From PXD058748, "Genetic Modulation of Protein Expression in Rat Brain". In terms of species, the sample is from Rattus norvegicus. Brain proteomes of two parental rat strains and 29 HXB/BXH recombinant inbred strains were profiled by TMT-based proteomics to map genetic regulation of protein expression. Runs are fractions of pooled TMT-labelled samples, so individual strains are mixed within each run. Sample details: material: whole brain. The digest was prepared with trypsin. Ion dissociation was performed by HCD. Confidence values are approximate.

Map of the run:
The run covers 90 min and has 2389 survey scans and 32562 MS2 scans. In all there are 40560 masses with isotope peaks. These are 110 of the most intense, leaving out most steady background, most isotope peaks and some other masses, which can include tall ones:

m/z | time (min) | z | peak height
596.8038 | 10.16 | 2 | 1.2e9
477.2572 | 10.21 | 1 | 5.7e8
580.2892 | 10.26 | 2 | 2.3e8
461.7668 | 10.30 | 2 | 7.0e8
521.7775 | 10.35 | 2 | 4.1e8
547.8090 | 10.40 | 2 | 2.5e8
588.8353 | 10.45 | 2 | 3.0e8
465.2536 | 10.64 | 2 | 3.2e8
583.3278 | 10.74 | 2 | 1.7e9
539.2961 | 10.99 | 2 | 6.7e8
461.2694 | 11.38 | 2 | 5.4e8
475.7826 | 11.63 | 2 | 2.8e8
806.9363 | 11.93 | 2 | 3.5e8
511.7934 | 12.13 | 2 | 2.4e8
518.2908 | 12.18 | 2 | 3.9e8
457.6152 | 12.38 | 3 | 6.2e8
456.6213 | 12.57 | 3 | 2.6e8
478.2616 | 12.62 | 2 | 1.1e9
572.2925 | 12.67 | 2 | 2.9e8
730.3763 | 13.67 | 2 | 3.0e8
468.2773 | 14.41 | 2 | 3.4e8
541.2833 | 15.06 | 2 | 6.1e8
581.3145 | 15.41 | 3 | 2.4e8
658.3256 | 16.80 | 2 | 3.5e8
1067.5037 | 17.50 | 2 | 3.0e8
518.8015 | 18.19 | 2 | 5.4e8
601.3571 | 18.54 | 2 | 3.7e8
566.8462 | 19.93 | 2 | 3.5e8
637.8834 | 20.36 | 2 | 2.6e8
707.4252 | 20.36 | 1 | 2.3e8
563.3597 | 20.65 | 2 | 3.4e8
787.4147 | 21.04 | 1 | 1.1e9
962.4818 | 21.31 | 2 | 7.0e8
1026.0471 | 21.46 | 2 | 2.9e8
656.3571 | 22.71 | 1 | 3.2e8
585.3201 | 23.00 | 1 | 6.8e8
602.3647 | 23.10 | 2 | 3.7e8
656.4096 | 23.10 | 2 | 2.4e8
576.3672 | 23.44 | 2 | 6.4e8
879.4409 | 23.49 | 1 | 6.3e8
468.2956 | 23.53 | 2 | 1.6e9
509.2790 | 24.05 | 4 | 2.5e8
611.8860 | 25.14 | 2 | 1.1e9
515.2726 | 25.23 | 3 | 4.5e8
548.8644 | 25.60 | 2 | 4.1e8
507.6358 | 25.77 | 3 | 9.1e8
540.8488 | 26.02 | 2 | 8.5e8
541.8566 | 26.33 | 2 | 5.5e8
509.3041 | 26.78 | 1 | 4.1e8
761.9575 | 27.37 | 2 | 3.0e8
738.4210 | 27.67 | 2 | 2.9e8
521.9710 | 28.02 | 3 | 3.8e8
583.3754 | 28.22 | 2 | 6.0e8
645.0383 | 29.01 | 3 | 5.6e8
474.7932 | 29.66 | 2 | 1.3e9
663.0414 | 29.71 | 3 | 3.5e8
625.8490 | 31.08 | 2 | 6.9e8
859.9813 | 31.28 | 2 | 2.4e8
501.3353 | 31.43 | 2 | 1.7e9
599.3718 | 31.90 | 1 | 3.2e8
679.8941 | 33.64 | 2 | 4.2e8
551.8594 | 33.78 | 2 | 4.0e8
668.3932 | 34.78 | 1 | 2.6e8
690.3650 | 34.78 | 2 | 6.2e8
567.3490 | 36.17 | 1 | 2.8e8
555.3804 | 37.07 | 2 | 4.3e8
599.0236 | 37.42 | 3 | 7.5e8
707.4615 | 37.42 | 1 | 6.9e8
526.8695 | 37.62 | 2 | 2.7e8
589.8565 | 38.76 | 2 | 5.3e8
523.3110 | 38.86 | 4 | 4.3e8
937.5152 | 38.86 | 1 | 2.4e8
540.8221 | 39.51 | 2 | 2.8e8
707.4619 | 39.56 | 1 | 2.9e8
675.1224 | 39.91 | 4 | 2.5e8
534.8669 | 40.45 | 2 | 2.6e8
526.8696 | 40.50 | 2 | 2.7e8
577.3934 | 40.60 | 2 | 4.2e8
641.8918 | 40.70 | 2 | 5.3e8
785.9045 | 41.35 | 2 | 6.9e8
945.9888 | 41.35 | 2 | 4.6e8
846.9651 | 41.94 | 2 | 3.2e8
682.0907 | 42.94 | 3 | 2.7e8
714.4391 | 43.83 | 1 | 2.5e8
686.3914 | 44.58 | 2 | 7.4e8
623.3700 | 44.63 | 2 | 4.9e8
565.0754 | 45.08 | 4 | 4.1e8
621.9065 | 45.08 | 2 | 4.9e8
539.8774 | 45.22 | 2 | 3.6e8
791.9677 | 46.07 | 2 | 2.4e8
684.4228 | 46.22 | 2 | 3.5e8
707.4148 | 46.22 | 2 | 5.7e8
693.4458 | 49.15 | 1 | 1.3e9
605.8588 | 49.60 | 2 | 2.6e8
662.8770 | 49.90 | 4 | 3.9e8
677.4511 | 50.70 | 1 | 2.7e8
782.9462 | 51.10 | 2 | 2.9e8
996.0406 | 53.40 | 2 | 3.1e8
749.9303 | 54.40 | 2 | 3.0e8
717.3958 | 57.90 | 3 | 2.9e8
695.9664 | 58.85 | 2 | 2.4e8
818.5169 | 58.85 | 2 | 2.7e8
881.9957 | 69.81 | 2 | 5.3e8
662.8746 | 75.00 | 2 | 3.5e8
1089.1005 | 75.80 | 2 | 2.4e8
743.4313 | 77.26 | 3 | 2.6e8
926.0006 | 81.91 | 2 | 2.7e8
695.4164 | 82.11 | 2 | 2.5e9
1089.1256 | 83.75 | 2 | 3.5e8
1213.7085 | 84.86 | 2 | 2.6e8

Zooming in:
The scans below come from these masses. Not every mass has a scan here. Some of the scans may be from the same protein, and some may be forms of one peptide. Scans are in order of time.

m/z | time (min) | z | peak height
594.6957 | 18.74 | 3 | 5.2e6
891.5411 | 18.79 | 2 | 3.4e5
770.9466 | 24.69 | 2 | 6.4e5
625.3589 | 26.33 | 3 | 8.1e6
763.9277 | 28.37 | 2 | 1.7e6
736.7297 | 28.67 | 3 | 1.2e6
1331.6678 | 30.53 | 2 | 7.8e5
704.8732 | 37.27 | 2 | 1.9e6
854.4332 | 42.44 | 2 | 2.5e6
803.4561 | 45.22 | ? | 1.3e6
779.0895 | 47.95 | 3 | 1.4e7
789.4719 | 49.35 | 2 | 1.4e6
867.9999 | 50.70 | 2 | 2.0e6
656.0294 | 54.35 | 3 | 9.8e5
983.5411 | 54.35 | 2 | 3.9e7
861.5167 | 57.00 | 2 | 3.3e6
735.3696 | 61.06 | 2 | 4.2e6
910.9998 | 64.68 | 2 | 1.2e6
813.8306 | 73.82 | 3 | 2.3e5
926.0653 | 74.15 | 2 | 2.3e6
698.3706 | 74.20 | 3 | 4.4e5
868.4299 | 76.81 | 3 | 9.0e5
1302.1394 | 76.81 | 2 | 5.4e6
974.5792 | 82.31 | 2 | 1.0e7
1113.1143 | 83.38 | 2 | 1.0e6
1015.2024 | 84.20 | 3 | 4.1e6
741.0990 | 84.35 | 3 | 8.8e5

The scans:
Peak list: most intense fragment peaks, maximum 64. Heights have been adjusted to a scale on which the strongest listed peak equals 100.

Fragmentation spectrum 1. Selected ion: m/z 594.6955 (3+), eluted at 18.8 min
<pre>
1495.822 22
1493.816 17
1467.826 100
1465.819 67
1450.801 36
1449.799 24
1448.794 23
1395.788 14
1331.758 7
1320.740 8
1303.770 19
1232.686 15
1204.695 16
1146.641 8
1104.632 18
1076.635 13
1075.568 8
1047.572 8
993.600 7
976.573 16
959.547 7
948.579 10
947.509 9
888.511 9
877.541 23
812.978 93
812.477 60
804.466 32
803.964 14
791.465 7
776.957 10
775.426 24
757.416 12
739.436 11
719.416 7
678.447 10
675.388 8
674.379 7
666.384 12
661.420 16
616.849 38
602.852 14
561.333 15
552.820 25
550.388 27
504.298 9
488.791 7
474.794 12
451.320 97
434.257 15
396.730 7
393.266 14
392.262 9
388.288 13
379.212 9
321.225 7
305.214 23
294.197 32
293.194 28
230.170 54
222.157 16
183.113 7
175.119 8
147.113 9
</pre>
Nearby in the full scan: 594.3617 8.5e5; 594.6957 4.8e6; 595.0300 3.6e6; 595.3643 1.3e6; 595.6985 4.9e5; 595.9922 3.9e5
Annotated peaks: y1 = 451.320, y2 = 550.388, y3 = 678.447, y5 = 877.541, b1 = 434.257, b4^2 = 396.730, b6 = 976.573, b6^2 = 488.791, b7 = 1104.632, b7^2 = 552.820, b8 = 1232.686, b8^2 = 616.849, b9 = 1331.758, b9^2 = 666.384, y3-NH3 = 661.420, b3-NH3 = 674.379, b4-NH3 = 775.426, b5-NH3 = 888.511, b6-NH3 = 959.547, a6 = 948.579, a7 = 1076.635, a8 = 1204.695, a9 = 1303.770, cleaved tag = 305.214
Hits: {"[+304.2071]-ERTTIAQQVK[+304.2071]": 0.99}
From: Vesicle-fusing ATPase (Nsf, Q9QUL6)

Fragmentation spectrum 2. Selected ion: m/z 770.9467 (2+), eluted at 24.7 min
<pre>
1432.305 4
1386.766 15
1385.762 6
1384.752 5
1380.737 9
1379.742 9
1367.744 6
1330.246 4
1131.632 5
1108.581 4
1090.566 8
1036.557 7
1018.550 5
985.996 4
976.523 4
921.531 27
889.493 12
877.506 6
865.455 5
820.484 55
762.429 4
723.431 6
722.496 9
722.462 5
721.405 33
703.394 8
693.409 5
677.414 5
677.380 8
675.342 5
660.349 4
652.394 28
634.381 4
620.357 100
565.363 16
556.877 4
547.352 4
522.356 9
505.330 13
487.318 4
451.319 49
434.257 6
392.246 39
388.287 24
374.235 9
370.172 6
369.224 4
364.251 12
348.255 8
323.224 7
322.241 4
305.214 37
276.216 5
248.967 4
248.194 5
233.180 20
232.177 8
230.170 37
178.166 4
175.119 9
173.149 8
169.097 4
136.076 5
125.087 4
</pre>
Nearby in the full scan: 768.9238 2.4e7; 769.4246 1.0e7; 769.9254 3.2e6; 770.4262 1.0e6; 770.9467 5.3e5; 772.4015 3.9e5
Annotated peaks: y1 = 451.319, y2 = 565.363, y3 = 652.394, y4 = 723.431, y5 = 820.484, y6 = 921.531, y7 = 1036.557, b1 = 392.246, b2 = 505.330, b3 = 620.357, b4 = 721.405, b6 = 889.493, b7 = 976.523, b8 = 1090.566, y2-H2O = 547.352, y3-H2O = 634.381, y7-H2O = 1018.550, y8-H2O = 1131.632, b2-H2O = 487.318, b4-H2O = 703.394, a1 = 364.251, a4 = 693.409, p-NH3^2 = 762.429, internal PA = 169.097, internal PASN = 370.172, cleaved tag = 305.214
Hits: {"[+304.2071]-SLDTPASNK[+304.2071]": 0.99}
From: Cullin-7 (Cul7, D3ZEF4)

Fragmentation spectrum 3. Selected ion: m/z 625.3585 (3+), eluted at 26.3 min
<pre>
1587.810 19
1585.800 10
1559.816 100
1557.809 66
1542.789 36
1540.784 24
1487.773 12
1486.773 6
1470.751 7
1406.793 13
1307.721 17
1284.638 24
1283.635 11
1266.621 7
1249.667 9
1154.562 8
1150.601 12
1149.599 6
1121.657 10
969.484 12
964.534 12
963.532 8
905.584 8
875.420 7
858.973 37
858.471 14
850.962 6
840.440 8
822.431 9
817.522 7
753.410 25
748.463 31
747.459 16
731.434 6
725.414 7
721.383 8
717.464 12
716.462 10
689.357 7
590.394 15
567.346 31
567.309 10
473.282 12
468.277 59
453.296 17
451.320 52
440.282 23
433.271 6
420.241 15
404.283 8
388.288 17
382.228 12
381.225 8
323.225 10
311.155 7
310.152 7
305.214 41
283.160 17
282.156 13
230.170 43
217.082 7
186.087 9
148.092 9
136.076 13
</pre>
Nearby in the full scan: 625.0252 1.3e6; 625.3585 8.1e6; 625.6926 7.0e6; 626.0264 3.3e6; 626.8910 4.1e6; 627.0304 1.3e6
Annotated peaks: y1 = 451.320, y5 = 905.584, y5^2 = 453.296, y7 = 1121.657, y9 = 1307.721, y10 = 1406.793, b1 = 468.277, b2 = 567.346, b4 = 753.410, b5 = 840.440, b6 = 969.484, b8 = 1154.562, y2-NH3 = 590.394, y4-NH3 = 817.522, b5-H2O = 822.431, a1 = 440.282, a4 = 725.414, immonium Y = 136.076, cleaved tag = 305.214
Hits: {"[+304.2071]-YVGESEANIRK[+304.2071]": 0.99}
From: Vesicle-fusing ATPase (Nsf, Q9QUL6)

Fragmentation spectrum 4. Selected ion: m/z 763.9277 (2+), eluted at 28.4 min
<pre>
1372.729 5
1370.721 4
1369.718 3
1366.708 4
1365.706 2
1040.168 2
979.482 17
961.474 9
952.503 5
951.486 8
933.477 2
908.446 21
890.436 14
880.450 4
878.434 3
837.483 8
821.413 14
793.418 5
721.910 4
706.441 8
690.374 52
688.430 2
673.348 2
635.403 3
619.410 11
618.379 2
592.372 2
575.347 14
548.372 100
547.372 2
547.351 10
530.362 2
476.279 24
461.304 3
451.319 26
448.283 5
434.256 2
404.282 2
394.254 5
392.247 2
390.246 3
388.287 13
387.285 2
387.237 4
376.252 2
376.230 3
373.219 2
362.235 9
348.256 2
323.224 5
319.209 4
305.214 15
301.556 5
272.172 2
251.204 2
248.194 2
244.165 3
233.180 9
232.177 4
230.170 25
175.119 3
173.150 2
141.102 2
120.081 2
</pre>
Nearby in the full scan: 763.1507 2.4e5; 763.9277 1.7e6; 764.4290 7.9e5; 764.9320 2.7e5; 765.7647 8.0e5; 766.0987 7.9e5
Annotated peaks: y1 = 451.319, y2 = 548.372, y3 = 619.410, y4 = 706.441, y5 = 837.483, y6 = 952.503, b1 = 362.235, b2 = 476.279, b3 = 575.347, b4 = 690.374, b5 = 821.413, b6 = 908.446, b7 = 979.482, y2-H2O = 530.362, y4-H2O = 688.430, b4-NH3 = 673.348, b6-H2O = 890.436, b7-H2O = 961.474, a2 = 448.283, a3 = 547.351, a5 = 793.418, a6 = 880.450, a7 = 951.486, cleaved tag = 305.214
Hits: {"[+304.2071]-GNVDMSAPK[+304.2071]": 0.99}
From: AHNAK nucleoprotein (Ahnak, A0ABK0LFP9)

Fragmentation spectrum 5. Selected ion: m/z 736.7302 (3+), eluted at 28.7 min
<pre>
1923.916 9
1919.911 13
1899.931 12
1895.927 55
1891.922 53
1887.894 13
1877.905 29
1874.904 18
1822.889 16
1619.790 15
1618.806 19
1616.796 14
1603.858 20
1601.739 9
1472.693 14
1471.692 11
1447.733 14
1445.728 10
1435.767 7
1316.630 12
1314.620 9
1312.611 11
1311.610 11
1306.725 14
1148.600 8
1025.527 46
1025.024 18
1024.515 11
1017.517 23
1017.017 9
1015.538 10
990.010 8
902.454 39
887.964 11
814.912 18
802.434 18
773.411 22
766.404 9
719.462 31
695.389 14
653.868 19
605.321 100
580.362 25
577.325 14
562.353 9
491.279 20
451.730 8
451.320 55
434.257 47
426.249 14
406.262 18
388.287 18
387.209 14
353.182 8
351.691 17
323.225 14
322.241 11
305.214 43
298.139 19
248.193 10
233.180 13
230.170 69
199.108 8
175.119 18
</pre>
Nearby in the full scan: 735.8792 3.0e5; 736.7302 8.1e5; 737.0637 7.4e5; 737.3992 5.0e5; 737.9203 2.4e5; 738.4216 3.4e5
Annotated peaks: y1 = 451.320, y2 = 580.362, y3 = 695.389, y4^2 = 426.249, y8 = 1306.725, y8^2 = 653.868, y9 = 1435.767, y11 = 1603.858, y11^2 = 802.434, y13^2 = 887.964, b1 = 434.257, b2 = 491.279, b3 = 605.321, b5 = 773.411, b6 = 902.454, b7 = 1015.538, b12^2 = 814.912, y2-H2O = 562.353, a1 = 406.262, a3 = 577.325, internal PAE = 298.139, cleaved tag = 305.214
Hits: {"[+304.2071]-EGNPAEINVERDEK[+304.2071]": 0.99}
From: Arsenite-resistance protein 2 (Srrt, A0A8I6AM26)

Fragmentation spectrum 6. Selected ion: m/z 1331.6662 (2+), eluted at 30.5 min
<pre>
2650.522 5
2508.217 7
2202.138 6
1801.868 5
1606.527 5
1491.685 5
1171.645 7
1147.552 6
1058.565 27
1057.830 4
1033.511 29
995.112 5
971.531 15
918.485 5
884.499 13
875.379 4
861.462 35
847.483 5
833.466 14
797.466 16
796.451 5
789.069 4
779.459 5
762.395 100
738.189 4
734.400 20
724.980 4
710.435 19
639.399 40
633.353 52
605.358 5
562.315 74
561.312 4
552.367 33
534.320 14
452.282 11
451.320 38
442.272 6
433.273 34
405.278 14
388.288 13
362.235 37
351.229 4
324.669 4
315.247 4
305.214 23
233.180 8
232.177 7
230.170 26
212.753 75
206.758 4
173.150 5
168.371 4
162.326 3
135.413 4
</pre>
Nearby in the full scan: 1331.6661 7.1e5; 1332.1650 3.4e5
Annotated peaks: y1 = 451.320, y2 = 552.367, y3 = 639.399, y4 = 710.435, y5 = 797.466, y6 = 884.499, y7 = 971.531, y8 = 1058.565, y9 = 1171.645, y15 = 1801.868, b1 = 362.235, b2 = 433.273, b3 = 562.315, b4 = 633.353, b5 = 762.395, b6 = 861.462, b7 = 918.485, b8 = 1033.511, b9 = 1147.552, b12 = 1491.685, y5-H2O = 779.459, a2 = 405.278, a3 = 534.320, a4 = 605.358, a5 = 734.400, a6 = 833.466, cleaved tag = 305.214
Hits: {"[+304.2071]-GAEAEVGDNSEQLSSSSASTK[+304.2071]": 0.99}
From: IQ motif and SEC7 domain-containing protein 3 (Iqsec3, Q76M68)

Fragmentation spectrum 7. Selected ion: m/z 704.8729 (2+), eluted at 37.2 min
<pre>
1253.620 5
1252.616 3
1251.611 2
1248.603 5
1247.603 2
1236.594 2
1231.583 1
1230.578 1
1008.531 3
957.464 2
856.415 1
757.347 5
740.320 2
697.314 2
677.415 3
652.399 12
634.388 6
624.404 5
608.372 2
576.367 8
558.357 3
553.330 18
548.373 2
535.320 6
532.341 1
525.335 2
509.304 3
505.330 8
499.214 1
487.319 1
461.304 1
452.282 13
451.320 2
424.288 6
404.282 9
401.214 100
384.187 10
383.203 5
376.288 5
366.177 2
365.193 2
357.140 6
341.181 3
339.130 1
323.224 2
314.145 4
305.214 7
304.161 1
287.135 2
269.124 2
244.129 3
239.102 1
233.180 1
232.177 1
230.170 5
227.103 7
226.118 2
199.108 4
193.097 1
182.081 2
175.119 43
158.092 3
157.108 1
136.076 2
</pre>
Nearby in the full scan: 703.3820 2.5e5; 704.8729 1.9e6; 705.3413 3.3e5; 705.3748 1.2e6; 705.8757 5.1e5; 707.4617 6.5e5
Annotated peaks: y1 = 175.119, y2 = 304.161, y3 = 401.214, y7 = 757.347, y8 = 856.415, y9 = 957.464, b1 = 452.282, b2 = 553.330, b3 = 652.399, b7 = 1008.531, y1-H2O = 157.108, y1-NH3 = 158.092, y2-NH3 = 287.135, y3-H2O = 383.203, y3-NH3 = 384.187, y4-NH3 = 499.214, y7-NH3 = 740.320, b2-H2O = 535.320, b3-H2O = 634.388, a1 = 424.288, a2 = 525.335, a3 = 624.404, internal PE-CO = 199.108, internal PE = 227.103, internal VPGS = 341.181, internal PGSD = 357.140, cleaved tag = 305.214
Hits: {"[+304.2071]-FTVPGSDPER": 0.99}
From: Similar to CG31122-PA (Predicted) (C9h2orf69, A6IP35)

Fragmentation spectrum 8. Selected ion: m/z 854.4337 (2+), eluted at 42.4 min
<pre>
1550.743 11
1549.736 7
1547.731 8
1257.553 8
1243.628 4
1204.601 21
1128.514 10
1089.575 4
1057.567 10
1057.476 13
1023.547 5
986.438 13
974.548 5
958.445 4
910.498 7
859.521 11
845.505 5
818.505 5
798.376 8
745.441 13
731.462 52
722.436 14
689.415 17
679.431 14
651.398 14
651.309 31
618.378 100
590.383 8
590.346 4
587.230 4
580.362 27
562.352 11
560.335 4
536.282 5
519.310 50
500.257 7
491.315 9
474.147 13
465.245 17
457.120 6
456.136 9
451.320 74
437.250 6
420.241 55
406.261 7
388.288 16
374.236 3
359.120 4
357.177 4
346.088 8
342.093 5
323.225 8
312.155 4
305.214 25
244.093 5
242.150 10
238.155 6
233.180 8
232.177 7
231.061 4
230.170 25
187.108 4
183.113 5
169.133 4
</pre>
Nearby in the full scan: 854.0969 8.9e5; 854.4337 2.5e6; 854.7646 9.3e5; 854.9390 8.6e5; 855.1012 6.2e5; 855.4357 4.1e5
Annotated peaks: y1 = 451.320, y2 = 580.362, y3 = 651.398, y4 = 722.436, y6 = 910.498, y7 = 1057.567, y9 = 1243.628, b1 = 465.245, b2 = 536.282, b3 = 651.309, b4 = 798.376, b6 = 986.438, b7 = 1057.476, b8 = 1128.514, b9 = 1257.553, y2-H2O = 562.352, a1 = 437.250, a6 = 958.445, cleaved tag = 305.214
Hits: {"[+304.2071]-C[+57.0215]ADFGMAAEK[+304.2071]": 0.99}
From: Propionyl-CoA carboxylase beta chain, mitochondrial (Pccb, P07633)

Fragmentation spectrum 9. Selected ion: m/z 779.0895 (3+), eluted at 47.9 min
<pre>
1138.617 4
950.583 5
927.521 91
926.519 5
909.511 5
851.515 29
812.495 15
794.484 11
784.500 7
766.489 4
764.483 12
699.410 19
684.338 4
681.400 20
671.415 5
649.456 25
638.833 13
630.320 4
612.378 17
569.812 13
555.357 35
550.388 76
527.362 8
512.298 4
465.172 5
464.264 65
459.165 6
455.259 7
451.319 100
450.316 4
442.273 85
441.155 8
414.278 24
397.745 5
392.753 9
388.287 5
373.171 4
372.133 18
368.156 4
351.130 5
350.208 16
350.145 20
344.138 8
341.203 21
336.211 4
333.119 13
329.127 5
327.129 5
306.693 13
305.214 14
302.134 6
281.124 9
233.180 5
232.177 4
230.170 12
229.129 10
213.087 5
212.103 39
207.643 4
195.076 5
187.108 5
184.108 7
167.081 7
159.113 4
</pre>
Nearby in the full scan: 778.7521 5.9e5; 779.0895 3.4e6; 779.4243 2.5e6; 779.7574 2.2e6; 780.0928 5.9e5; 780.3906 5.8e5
Annotated peaks: y1 = 451.319, y2 = 550.388, y3 = 649.456, y4 = 764.483, y5 = 851.515, y6 = 950.583, b1 = 442.273, b2 = 555.357, b3 = 612.378, b3^2 = 306.693, b4 = 699.410, b4^2 = 350.208, b5 = 812.495, b6 = 927.521, b6^2 = 464.264, b8 = 1138.617, b8^2 = 569.812, b4-H2O = 681.400, b4-H2O^2 = 341.203, b5-H2O = 794.484, b5-H2O^2 = 397.745, b6-H2O = 909.511, b6-H2O^2 = 455.259, b10-H2O^2 = 684.338, a1 = 414.278, a2 = 527.362, a4 = 671.415, a5 = 784.500, internal SV-CO = 159.113, internal PN-CO = 184.108, internal SV = 187.108, internal PN = 212.103, internal DP = 213.087, internal VSD = 302.134, internal DPN = 327.129, internal PNC[+57.0215] = 372.133, internal GSID = 373.171, internal PNC[+57.0215]S = 459.165, cleaved tag = 305.214
Hits: {"[+304.2071]-HIGSIDPNC[+57.0215]SVSDVVK[+304.2071]": 0.99}
From: [Pyruvate dehydrogenase (acetyl-transferring)] kinase isozyme 2, mitochondrial (Pdk2, Q64536)

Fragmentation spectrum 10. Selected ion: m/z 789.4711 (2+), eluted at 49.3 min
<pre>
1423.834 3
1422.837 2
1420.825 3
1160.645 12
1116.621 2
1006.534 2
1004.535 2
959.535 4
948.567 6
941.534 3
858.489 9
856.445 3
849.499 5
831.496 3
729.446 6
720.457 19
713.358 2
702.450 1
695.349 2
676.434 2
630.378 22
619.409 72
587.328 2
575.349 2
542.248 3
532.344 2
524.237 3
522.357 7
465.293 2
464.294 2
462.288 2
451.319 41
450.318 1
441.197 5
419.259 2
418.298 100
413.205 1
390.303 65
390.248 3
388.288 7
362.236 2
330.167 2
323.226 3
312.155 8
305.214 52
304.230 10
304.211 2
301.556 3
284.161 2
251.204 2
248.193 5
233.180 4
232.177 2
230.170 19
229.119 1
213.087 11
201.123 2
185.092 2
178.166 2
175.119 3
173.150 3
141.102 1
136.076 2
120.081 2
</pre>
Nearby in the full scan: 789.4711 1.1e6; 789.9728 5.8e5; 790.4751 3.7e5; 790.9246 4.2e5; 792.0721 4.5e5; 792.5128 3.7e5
Annotated peaks: y1 = 451.319, y2 = 522.357, y3 = 619.409, y4 = 720.457, y5 = 849.499, y6 = 948.567, y8 = 1160.645, b1 = 418.298, b3 = 630.378, b4 = 729.446, b5 = 858.489, b6 = 959.535, y4-H2O = 702.450, y5-H2O = 831.496, b6-H2O = 941.534, a1 = 390.303, internal PD-CO = 185.092, internal VE-CO = 201.123, internal PD = 213.087, internal VE = 229.119, internal PDV = 312.155, internal VET = 330.167, internal PDVE = 441.197, internal PDVET = 542.248, cleaved tag = 305.214
Hits: {"[+304.2071]-LPDVETPAK[+304.2071]": 0.99}
From: AHNAK nucleoprotein 2 (Ahnak2, A0A8I6AAE1)

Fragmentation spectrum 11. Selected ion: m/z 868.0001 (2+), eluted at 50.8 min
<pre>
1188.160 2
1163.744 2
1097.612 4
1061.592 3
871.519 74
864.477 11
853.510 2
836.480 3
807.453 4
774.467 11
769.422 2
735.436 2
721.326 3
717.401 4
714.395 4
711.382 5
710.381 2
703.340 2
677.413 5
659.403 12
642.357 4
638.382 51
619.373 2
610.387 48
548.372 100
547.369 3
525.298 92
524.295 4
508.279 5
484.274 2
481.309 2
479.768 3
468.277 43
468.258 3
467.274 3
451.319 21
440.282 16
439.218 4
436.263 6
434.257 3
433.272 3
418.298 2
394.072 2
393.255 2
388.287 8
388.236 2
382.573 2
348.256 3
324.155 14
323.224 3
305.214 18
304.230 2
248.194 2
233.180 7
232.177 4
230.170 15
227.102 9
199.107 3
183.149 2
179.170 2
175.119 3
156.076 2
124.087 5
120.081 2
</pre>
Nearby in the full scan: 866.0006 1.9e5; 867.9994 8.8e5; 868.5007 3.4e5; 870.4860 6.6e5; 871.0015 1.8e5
Annotated peaks: y1 = 451.319, y2 = 548.372, y3 = 677.413, y4 = 774.467, y5 = 871.519, y5^2 = 436.263, y7 = 1097.612, b1 = 468.277, b2 = 525.298, b3 = 638.382, b4 = 735.436, b5 = 864.477, y3-H2O = 659.403, y5-H2O = 853.510, a1 = 440.282, a3 = 610.387, a5 = 836.480, internal PE-CO = 199.107, internal PE = 227.102, internal PEP = 324.155, cleaved tag = 305.214
Hits: {"[+304.2071]-YGIPEPPEPK[+304.2071]": 0.99}
From: RNA-binding protein 10 (Rbm10, P70501) (or a close relative)

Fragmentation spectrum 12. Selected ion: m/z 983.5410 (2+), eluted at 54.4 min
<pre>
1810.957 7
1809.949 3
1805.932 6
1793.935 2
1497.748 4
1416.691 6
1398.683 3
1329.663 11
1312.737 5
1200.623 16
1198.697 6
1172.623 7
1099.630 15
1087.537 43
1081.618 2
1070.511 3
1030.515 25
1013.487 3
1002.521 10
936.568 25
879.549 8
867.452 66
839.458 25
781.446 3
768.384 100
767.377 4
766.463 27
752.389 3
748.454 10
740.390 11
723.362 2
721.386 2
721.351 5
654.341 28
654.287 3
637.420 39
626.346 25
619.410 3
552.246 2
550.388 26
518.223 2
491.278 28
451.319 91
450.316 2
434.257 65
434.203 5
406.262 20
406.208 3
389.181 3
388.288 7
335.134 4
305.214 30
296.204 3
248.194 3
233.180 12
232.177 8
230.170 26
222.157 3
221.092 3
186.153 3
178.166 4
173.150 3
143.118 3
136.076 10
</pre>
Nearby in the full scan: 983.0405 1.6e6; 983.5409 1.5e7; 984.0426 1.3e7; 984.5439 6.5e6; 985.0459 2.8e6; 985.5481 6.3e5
Annotated peaks: y1 = 451.319, y2 = 550.388, y3 = 637.420, y4 = 766.463, y5 = 879.549, y6 = 936.568, y7 = 1099.630, y8 = 1198.697, y9 = 1312.737, b1 = 434.257, b2 = 491.278, b3 = 654.341, b4 = 768.384, b5 = 867.452, b6 = 1030.515, b7 = 1087.537, b8 = 1200.623, b9 = 1329.663, b10 = 1416.691, y3-H2O = 619.410, y4-H2O = 748.454, y7-H2O = 1081.618, b6-NH3 = 1013.487, b7-NH3 = 1070.511, b10-H2O = 1398.683, b11-H2O = 1497.748, a1 = 406.262, a3 = 626.346, a4 = 740.390, a5 = 839.458, a6 = 1002.521, a8 = 1172.623, internal GY = 221.092, internal GYN = 335.134, internal GYNV = 434.203, immonium Y = 136.076, cleaved tag = 305.214
Hits: {"[+304.2071]-EGYNVYGIESVK[+304.2071]": 0.99}
From: Glutamate receptor 2 (Gria2, P19491)

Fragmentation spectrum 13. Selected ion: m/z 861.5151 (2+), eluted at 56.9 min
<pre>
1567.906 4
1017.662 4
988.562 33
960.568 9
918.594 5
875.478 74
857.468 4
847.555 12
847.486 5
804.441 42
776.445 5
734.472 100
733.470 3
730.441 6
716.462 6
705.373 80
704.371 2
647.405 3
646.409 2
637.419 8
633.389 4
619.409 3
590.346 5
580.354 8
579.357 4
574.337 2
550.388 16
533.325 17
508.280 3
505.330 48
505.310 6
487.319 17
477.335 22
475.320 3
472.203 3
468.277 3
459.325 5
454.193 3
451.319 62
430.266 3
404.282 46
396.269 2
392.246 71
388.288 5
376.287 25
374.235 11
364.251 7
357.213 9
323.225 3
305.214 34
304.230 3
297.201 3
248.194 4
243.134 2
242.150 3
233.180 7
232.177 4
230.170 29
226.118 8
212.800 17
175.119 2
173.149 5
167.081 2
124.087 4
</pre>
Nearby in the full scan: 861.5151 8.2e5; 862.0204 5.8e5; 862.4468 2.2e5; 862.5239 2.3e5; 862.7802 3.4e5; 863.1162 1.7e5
Annotated peaks: y1 = 451.319, y2 = 550.388, y3 = 637.419, y4 = 734.472, y5 = 847.555, y6 = 918.594, y7 = 1017.662, b1 = 404.282, b2 = 533.325, b3 = 590.346, b4 = 705.373, b5 = 804.441, b6 = 875.478, b7 = 988.562, y3-H2O = 619.409, y4-H2O = 716.462, b6-H2O = 857.468, a1 = 376.287, a2 = 505.330, a5 = 776.445, a6 = 847.486, a7 = 960.568, cleaved tag = 305.214
Hits: {"[+304.2071]-VEGDVALPSVK[+304.2071]": 0.99}
From: AHNAK nucleoprotein 2 (Ahnak2, A0A8I6AAE1)

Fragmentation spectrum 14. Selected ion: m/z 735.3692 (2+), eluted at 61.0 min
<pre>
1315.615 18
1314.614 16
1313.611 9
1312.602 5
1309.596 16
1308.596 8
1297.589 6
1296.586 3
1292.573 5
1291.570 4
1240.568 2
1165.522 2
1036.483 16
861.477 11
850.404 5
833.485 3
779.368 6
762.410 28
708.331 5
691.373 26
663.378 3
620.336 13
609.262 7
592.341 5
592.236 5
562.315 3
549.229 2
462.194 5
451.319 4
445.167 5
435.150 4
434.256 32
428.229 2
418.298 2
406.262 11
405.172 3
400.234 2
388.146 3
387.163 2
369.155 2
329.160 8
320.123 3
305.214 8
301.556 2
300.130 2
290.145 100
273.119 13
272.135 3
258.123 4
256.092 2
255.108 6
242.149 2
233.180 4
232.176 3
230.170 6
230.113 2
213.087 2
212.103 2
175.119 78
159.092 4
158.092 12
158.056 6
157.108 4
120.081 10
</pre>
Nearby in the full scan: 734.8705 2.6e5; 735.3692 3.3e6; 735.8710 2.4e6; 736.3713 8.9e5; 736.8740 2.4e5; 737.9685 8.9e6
Annotated peaks: y1 = 175.119, y2 = 290.145, y3 = 405.172, y4 = 462.194, y5 = 609.262, y6 = 708.331, y7 = 779.368, y8 = 850.404, y9 = 1036.483, b1 = 434.256, b2 = 620.336, b3 = 691.373, b4 = 762.410, b5 = 861.477, y1-H2O = 157.108, y1-NH3 = 158.092, y2-H2O = 272.135, y2-NH3 = 273.119, y3-H2O = 387.163, y3-NH3 = 388.146, y4-NH3 = 445.167, y5-NH3 = 592.236, a1 = 406.262, a2 = 592.341, a3 = 663.378, a5 = 833.485, internal AAV = 242.149, internal WA = 258.123, internal FGD = 320.123, internal WAA = 329.160, internal WAAV = 428.229, internal FGDD = 435.150, immonium F = 120.081, immonium W = 159.092, cleaved tag = 305.214
Hits: {"[+304.2071]-EWAAVFGDDR": 0.99}
From: Islet cell autoantigen 1 (Ica1, Q63054)

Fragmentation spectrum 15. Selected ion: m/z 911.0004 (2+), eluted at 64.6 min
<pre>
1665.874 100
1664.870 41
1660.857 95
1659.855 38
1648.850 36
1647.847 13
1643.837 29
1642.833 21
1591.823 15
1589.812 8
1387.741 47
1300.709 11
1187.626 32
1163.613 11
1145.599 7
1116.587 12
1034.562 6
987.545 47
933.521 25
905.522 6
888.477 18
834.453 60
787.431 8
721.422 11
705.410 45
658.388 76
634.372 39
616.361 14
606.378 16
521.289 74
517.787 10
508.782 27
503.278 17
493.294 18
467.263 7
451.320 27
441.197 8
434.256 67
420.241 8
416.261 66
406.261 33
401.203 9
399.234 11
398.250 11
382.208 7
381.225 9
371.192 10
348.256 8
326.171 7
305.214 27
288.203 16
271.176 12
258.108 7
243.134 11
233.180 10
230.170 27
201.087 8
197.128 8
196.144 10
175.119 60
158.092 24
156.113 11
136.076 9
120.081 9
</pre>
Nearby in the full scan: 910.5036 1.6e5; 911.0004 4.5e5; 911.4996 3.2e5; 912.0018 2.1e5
Annotated peaks: y1 = 175.119, y2 = 288.203, y3 = 416.261, y5 = 658.388, y6 = 787.431, y7 = 888.477, y8 = 987.545, y9 = 1116.587, y10 = 1187.626, y11 = 1300.709, y12 = 1387.741, b1 = 434.256, b2 = 521.289, b3 = 634.372, b4 = 705.410, b5 = 834.453, b6 = 933.521, b7 = 1034.562, b8 = 1163.613, y1-NH3 = 158.092, y2-NH3 = 271.176, y3-H2O = 398.250, y3-NH3 = 399.234, b2-H2O = 503.278, b3-H2O = 616.361, b8-H2O = 1145.599, a1 = 406.261, a2 = 493.294, a3 = 606.378, a6 = 905.522, internal AE = 201.087, internal EL = 243.134, internal EQ = 258.108, internal LEQ = 371.192, internal SIAE = 401.203, cleaved tag = 305.214
Hits: {"[+304.2071]-ESIAEVTELEQIR": 0.99}
From: IQ motif and SEC7 domain-containing protein 3 (Iqsec3, Q76M68)

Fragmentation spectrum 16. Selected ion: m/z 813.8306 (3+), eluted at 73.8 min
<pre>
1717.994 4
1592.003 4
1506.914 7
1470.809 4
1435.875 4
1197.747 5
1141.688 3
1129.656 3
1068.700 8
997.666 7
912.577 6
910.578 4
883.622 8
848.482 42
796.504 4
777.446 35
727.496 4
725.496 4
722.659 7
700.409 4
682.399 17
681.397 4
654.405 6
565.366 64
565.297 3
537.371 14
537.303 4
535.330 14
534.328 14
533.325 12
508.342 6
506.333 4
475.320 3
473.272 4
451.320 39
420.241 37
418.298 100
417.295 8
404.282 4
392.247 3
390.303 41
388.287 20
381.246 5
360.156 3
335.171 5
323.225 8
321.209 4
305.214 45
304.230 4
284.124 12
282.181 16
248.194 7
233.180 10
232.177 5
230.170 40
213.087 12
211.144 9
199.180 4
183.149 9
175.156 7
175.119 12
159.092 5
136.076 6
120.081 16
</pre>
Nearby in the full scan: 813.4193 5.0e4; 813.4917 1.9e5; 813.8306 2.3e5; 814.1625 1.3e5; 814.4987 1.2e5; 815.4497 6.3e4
Annotated peaks: y1 = 451.320, y2 = 883.622, y3 = 997.666, y4 = 1068.700, y5 = 1197.747, y9 = 1592.003, y9^2 = 796.504, b1 = 418.298, b2 = 565.366, b4 = 777.446, b5 = 848.482, b8 = 1129.656, a1 = 390.303, a2 = 537.371, internal PL-CO = 183.149, internal PL = 211.144, internal PD = 213.087, internal APL = 282.181, internal PDA = 284.124, internal FPD = 360.156, internal PDAPLA = 565.297, immonium F = 120.081, cleaved tag = 305.214
Hits: {"[+304.2071]-LFPDAPLALEANK[+304.2071]K[+304.2071]": 0.99}
From: Interleukin enhancer-binding factor 3 (Ilf3, Q9JIL3)

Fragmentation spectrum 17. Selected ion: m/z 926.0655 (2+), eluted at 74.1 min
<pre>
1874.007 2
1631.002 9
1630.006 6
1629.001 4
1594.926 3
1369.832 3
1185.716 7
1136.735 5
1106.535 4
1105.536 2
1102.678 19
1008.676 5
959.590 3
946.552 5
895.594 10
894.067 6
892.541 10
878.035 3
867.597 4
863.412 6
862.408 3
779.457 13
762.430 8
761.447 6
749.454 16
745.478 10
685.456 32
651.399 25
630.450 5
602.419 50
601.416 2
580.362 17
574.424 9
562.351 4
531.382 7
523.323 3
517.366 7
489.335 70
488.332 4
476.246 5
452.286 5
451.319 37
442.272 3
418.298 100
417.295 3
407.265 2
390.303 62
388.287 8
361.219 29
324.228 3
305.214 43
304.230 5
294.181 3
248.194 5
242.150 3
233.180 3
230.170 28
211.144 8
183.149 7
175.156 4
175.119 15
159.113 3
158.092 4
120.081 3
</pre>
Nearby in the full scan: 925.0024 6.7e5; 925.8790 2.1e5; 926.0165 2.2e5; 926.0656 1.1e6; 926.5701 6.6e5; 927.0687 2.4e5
Annotated peaks: y1 = 451.319, y2 = 580.362, y3 = 651.399, y4 = 779.457, y5 = 892.541, y7 = 1102.678, b1 = 418.298, b2 = 489.335, b3 = 602.419, b4 = 749.454, b6 = 959.590, y2-H2O = 562.351, y4-H2O = 761.447, y4-NH3 = 762.430, y8-CH4SO = 1185.716, y10-CH4SO = 1369.832, b4-CH4SO = 685.456, b6-CH4SO = 895.594, b7-CH4SO = 1008.676, b8-CH4SO = 1136.735, a1 = 390.303, a3 = 574.424, p-CH4SO^2 = 894.067, internal PL-CO = 183.149, internal PL = 211.144, internal LQ = 242.150, internal PLL = 324.228, internal PLLQ = 452.286, internal PLLQA = 523.323, cleaved tag = 305.214
Hits: {"[+304.2071]-IALM[+15.9949]PLLQAEK[+304.2071]": 0.99}
From: NADH dehydrogenase [ubiquinone] 1 alpha subcomplex subunit 13 (rCG_38845, A6KAA4)

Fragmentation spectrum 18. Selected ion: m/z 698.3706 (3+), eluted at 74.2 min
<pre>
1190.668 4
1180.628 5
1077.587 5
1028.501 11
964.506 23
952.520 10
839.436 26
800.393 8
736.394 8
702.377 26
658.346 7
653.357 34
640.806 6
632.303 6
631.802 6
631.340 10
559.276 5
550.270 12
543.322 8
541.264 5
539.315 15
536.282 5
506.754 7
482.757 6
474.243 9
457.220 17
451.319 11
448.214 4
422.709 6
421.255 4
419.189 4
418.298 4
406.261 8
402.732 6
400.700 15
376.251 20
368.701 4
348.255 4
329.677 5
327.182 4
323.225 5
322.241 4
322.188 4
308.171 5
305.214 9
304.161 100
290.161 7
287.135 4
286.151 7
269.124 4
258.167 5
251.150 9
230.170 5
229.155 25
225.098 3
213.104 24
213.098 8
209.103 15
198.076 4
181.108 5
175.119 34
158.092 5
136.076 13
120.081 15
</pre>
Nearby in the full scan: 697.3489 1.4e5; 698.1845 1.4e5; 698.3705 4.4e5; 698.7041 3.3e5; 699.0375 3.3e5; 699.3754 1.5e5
Annotated peaks: y1 = 175.119, y2 = 304.161, y3 = 419.189, y5 = 631.340, y6 = 702.377, y7 = 839.436, y8 = 952.520, y10 = 1180.628, b1 = 376.251, b2 = 539.315, b3 = 653.357, b4 = 800.393, b6 = 1028.501, y1-NH3 = 158.092, y2-H2O = 286.151, y2-NH3 = 287.135, b4-CH4SO = 736.394, b6-CH4SO = 964.506, b7-CH4SO = 1077.587, b8-CH4SO = 1190.668, a1 = 348.255, internal HA-CO = 181.108, internal HA = 209.103, internal IH = 251.150, internal HAV = 308.171, internal IHA = 322.188, internal IHAV = 421.255, immonium Y = 136.076, cleaved tag = 305.214
Hits: {"[+304.2071]-AYNM[+15.9949]LDIIHAVIDER": 0.99}
From: Propionyl-CoA carboxylase beta chain, mitochondrial (Pccb, P07633)

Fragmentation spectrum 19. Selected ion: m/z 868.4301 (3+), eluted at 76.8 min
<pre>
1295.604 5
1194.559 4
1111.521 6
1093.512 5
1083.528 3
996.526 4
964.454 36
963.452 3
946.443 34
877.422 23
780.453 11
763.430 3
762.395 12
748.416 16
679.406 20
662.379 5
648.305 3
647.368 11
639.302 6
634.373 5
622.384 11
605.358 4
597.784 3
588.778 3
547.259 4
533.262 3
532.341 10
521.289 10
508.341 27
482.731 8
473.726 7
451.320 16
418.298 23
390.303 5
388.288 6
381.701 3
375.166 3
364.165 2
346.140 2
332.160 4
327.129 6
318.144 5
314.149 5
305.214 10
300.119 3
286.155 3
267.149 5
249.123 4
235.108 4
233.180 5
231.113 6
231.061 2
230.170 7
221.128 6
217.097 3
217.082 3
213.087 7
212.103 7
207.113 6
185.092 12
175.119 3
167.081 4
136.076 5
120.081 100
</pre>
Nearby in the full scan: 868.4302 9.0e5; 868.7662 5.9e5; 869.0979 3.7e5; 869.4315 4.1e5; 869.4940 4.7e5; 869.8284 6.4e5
Annotated peaks: y1 = 451.320, y2 = 508.341, y3 = 622.384, y4 = 679.406, y5 = 780.453, y7 = 996.526, b1 = 418.298, b2 = 532.341, b3 = 647.368, b4 = 762.395, b5 = 877.422, b6 = 964.454, b7 = 1111.521, y3-NH3 = 605.358, y4-NH3 = 662.379, y5-NH3 = 763.430, b6-H2O = 946.443, b8-H2O = 1194.559, b9-H2O = 1295.604, a1 = 390.303, a7 = 1083.528, internal SF-CO = 207.113, internal SE = 217.082, internal SF-H2O = 217.097, internal FT-CO = 221.128, internal DD = 231.061, internal FT-H2O = 231.113, internal SF = 235.108, internal FT = 249.123, immonium F = 120.081, cleaved tag = 305.214
Hits: {"[+304.2071]-INDDDSFTTFFSETGNGK[+304.2071]": 0.99}
From: Tubulin alpha-8 chain (Tuba8, Q6AY56)

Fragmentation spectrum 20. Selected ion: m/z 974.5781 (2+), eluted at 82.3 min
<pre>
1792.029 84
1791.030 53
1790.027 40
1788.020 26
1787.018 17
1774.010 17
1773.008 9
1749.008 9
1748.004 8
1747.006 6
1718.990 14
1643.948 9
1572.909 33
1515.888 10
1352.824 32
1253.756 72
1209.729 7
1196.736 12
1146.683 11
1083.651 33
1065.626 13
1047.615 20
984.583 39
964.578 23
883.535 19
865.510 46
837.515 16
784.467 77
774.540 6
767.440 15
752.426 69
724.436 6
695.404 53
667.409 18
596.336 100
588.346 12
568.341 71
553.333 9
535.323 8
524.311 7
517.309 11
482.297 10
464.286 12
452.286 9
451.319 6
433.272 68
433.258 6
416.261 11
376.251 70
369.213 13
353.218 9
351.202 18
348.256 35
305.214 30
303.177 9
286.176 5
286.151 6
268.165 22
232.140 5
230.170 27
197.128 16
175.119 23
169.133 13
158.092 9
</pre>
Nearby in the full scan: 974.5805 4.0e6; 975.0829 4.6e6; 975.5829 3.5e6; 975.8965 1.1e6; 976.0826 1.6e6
Annotated peaks: y1 = 175.119, y2 = 232.140, y3 = 303.177, y4 = 416.261, y5 = 517.309, y6 = 588.346, y8 = 784.467, y9 = 883.535, y10 = 984.583, y11 = 1083.651, y12 = 1196.736, y13 = 1253.756, y14 = 1352.824, y15 = 1515.888, y16 = 1572.909, b1 = 376.251, b2 = 433.272, b3 = 596.336, b4 = 695.404, b5 = 752.426, b6 = 865.510, b7 = 964.578, b8 = 1065.626, y1-NH3 = 158.092, y3-NH3 = 286.151, y8-NH3 = 767.440, b8-H2O = 1047.615, b9-H2O = 1146.683, a1 = 348.256, a3 = 568.341, a4 = 667.409, a5 = 724.436, a6 = 837.515, internal VP-CO = 169.133, internal VP = 197.128, internal PVA = 268.165, internal ATL = 286.176, internal PVAT = 369.213, internal PVATL = 482.297, internal PVATLA = 553.333, cleaved tag = 305.214
Hits: {"[+304.2071]-AGYVGLVTVPVATLAGR": 0.99}
From: Ras/Rap GTPase-activating protein SynGAP (Syngap1, Q9QUH6)

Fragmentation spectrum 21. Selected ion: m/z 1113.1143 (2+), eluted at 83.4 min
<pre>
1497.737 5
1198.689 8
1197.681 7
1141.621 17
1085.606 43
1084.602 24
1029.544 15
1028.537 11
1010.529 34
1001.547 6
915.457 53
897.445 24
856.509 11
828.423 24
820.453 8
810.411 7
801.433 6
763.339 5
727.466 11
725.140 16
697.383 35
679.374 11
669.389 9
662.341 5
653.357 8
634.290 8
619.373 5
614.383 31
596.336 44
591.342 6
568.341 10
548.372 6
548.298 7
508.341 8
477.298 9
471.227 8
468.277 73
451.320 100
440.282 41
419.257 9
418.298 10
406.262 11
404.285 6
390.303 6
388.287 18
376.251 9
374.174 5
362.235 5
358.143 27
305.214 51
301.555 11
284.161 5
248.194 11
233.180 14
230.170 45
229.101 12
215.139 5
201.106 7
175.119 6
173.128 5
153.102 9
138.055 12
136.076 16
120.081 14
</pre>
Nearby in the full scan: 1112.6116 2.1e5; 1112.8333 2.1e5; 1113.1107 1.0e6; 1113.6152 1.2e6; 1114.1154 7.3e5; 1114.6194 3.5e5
Annotated peaks: y1 = 451.320, y2 = 614.383, y3 = 727.466, y4 = 856.509, y6 = 1084.602, y7 = 1197.681, b1 = 468.277, b2 = 596.336, b3 = 697.383, b4 = 828.423, b5 = 915.457, b6 = 1028.537, b7 = 1141.621, b3-H2O = 679.374, b4-H2O = 810.411, b5-H2O = 897.445, b6-H2O = 1010.529, a1 = 440.282, a2 = 568.341, a3 = 669.389, internal PM-CO = 201.106, internal PM = 229.101, internal PME = 358.143, internal MEL = 374.174, internal LPME = 471.227, internal PMELY = 634.290, immonium Y = 136.076, cleaved tag = 305.214, y7+i = 1198.689
Hits: {"[+304.2071]-YQTMSILPMELYK[+304.2071]": 0.99}
From: Ras/Rap GTPase-activating protein SynGAP (Syngap1, Q9QUH6)

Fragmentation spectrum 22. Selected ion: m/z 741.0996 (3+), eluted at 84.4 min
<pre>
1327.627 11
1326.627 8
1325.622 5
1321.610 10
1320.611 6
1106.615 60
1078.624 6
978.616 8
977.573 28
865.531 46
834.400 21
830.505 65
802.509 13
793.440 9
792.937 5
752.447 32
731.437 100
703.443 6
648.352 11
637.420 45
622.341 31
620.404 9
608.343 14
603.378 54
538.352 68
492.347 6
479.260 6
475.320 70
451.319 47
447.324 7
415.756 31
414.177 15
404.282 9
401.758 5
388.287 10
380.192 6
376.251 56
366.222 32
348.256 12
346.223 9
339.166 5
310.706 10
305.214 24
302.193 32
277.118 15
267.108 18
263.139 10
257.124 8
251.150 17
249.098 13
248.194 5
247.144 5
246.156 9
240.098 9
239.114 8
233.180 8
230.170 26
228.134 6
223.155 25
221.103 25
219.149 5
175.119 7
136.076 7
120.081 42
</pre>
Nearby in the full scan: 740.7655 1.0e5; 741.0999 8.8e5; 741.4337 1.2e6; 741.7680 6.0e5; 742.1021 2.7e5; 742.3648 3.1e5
Annotated peaks: y1 = 451.319, y2 = 538.352, y3 = 637.420, y4 = 752.447, y5 = 865.531, y6 = 978.616, b1 = 376.251, b2 = 475.320, b3 = 603.378, b4 = 731.437, b5 = 830.505, b6 = 977.573, b7 = 1106.615, b8^2 = 622.341, b11^2 = 792.937, a1 = 348.256, a2 = 447.324, a4 = 703.443, a5 = 802.509, a7 = 1078.624, internal VF-CO = 219.149, internal HI-CO = 223.155, internal VQ = 228.134, internal EH-CO = 239.114, internal VF = 247.144, internal EH-H2O = 249.098, internal HI = 251.150, internal QQ = 257.124, internal EH = 267.108, internal FE = 277.118, internal EHI = 380.192, internal FEH = 414.177, internal HILD = 479.260, immonium F = 120.081, cleaved tag = 305.214, b11^2+i = 793.440
Hits: {"[+304.2071]-AVQQVFEHILDVSK[+304.2071]": 0.99}
From: Complement C2 (C2, A0A8J8YKQ8)

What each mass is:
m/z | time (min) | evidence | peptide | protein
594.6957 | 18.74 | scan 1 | [+304.2071]-ERTTIAQQVK[+304.2071] | Nsf
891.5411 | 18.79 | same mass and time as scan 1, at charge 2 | [+304.2071]-ERTTIAQQVK[+304.2071] | Nsf
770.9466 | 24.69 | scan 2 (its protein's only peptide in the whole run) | [+304.2071]-SLDTPASNK[+304.2071] | Cul7 (rests on one peptide)
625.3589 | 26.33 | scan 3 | [+304.2071]-YVGESEANIRK[+304.2071] | Nsf
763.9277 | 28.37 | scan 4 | [+304.2071]-GNVDMSAPK[+304.2071] | Ahnak
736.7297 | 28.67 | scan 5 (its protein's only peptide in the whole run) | [+304.2071]-EGNPAEINVERDEK[+304.2071] | Srrt (rests on one peptide)
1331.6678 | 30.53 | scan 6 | [+304.2071]-GAEAEVGDNSEQLSSSSASTK[+304.2071] | Iqsec3
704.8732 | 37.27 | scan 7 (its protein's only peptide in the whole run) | [+304.2071]-FTVPGSDPER | C9h2orf69 (rests on one peptide)
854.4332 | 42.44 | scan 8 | [+304.2071]-C[+57.0215]ADFGMAAEK[+304.2071] | Pccb
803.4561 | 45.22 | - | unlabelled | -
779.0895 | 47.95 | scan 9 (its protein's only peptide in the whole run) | [+304.2071]-HIGSIDPNC[+57.0215]SVSDVVK[+304.2071] | Pdk2 (rests on one peptide)
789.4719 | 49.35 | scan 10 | [+304.2071]-LPDVETPAK[+304.2071] | Ahnak2
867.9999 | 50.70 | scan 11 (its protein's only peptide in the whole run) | [+304.2071]-YGIPEPPEPK[+304.2071] | Rbm10 (or a close relative) (rests on one peptide)
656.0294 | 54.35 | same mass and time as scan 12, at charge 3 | [+304.2071]-EGYNVYGIESVK[+304.2071] | Gria2
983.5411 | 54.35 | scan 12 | [+304.2071]-EGYNVYGIESVK[+304.2071] | Gria2
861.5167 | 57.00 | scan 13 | [+304.2071]-VEGDVALPSVK[+304.2071] | Ahnak2
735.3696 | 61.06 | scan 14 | [+304.2071]-EWAAVFGDDR | Ica1
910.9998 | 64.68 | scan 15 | [+304.2071]-ESIAEVTELEQIR | Iqsec3
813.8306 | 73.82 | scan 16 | [+304.2071]-LFPDAPLALEANK[+304.2071]K[+304.2071] | Ilf3
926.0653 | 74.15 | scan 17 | [+304.2071]-IALM[+15.9949]PLLQAEK[+304.2071] | NADH dehydrogenase [ubiquinone] 1 alpha subcomplex subunit 13 (A6KAA4)
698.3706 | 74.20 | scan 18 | [+304.2071]-AYNM[+15.9949]LDIIHAVIDER | Pccb
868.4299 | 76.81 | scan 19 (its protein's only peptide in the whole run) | [+304.2071]-INDDDSFTTFFSETGNGK[+304.2071] | Tuba8 (rests on one peptide)
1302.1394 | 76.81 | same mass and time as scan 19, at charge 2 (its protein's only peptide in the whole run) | [+304.2071]-INDDDSFTTFFSETGNGK[+304.2071] | Tuba8 (rests on one peptide)
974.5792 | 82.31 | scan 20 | [+304.2071]-AGYVGLVTVPVATLAGR | Syngap1
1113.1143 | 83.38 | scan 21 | [+304.2071]-YQTMSILPMELYK[+304.2071] | Syngap1
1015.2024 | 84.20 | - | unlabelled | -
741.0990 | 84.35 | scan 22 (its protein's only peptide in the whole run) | [+304.2071]-AVQQVFEHILDVSK[+304.2071] | Complement C2 (A0A8J8YKQ8) (rests on one peptide)

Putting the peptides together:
- Scans 1 and 3: 2 peptides of Vesicle-fusing ATPase (Nsf, Q9QUL6). These scans cover residues 294-304 and 690-699 of its 744 residues.
- Scans 6 and 15: 2 peptides of IQ motif and SEC7 domain-containing protein 3 (Iqsec3, Q76M68). These scans cover residues 587-607 and 978-990 of its 1194 residues.
- Scans 8 and 18: 2 peptides of Propionyl-CoA carboxylase beta chain, mitochondrial (Pccb, P07633). These scans cover residues 92-101 and 315-329 of its 541 residues.
- Scans 10 and 13: 2 peptides of AHNAK nucleoprotein 2 (Ahnak2, A0A8I6AAE1). These scans cover residues 1806-1816 and 3388-3396 of its 7434 residues.
- Scans 20 and 21: 2 peptides of Ras/Rap GTPase-activating protein SynGAP (Syngap1, Q9QUH6). These scans cover residues 340-356 and 406-418 of its 1308 residues.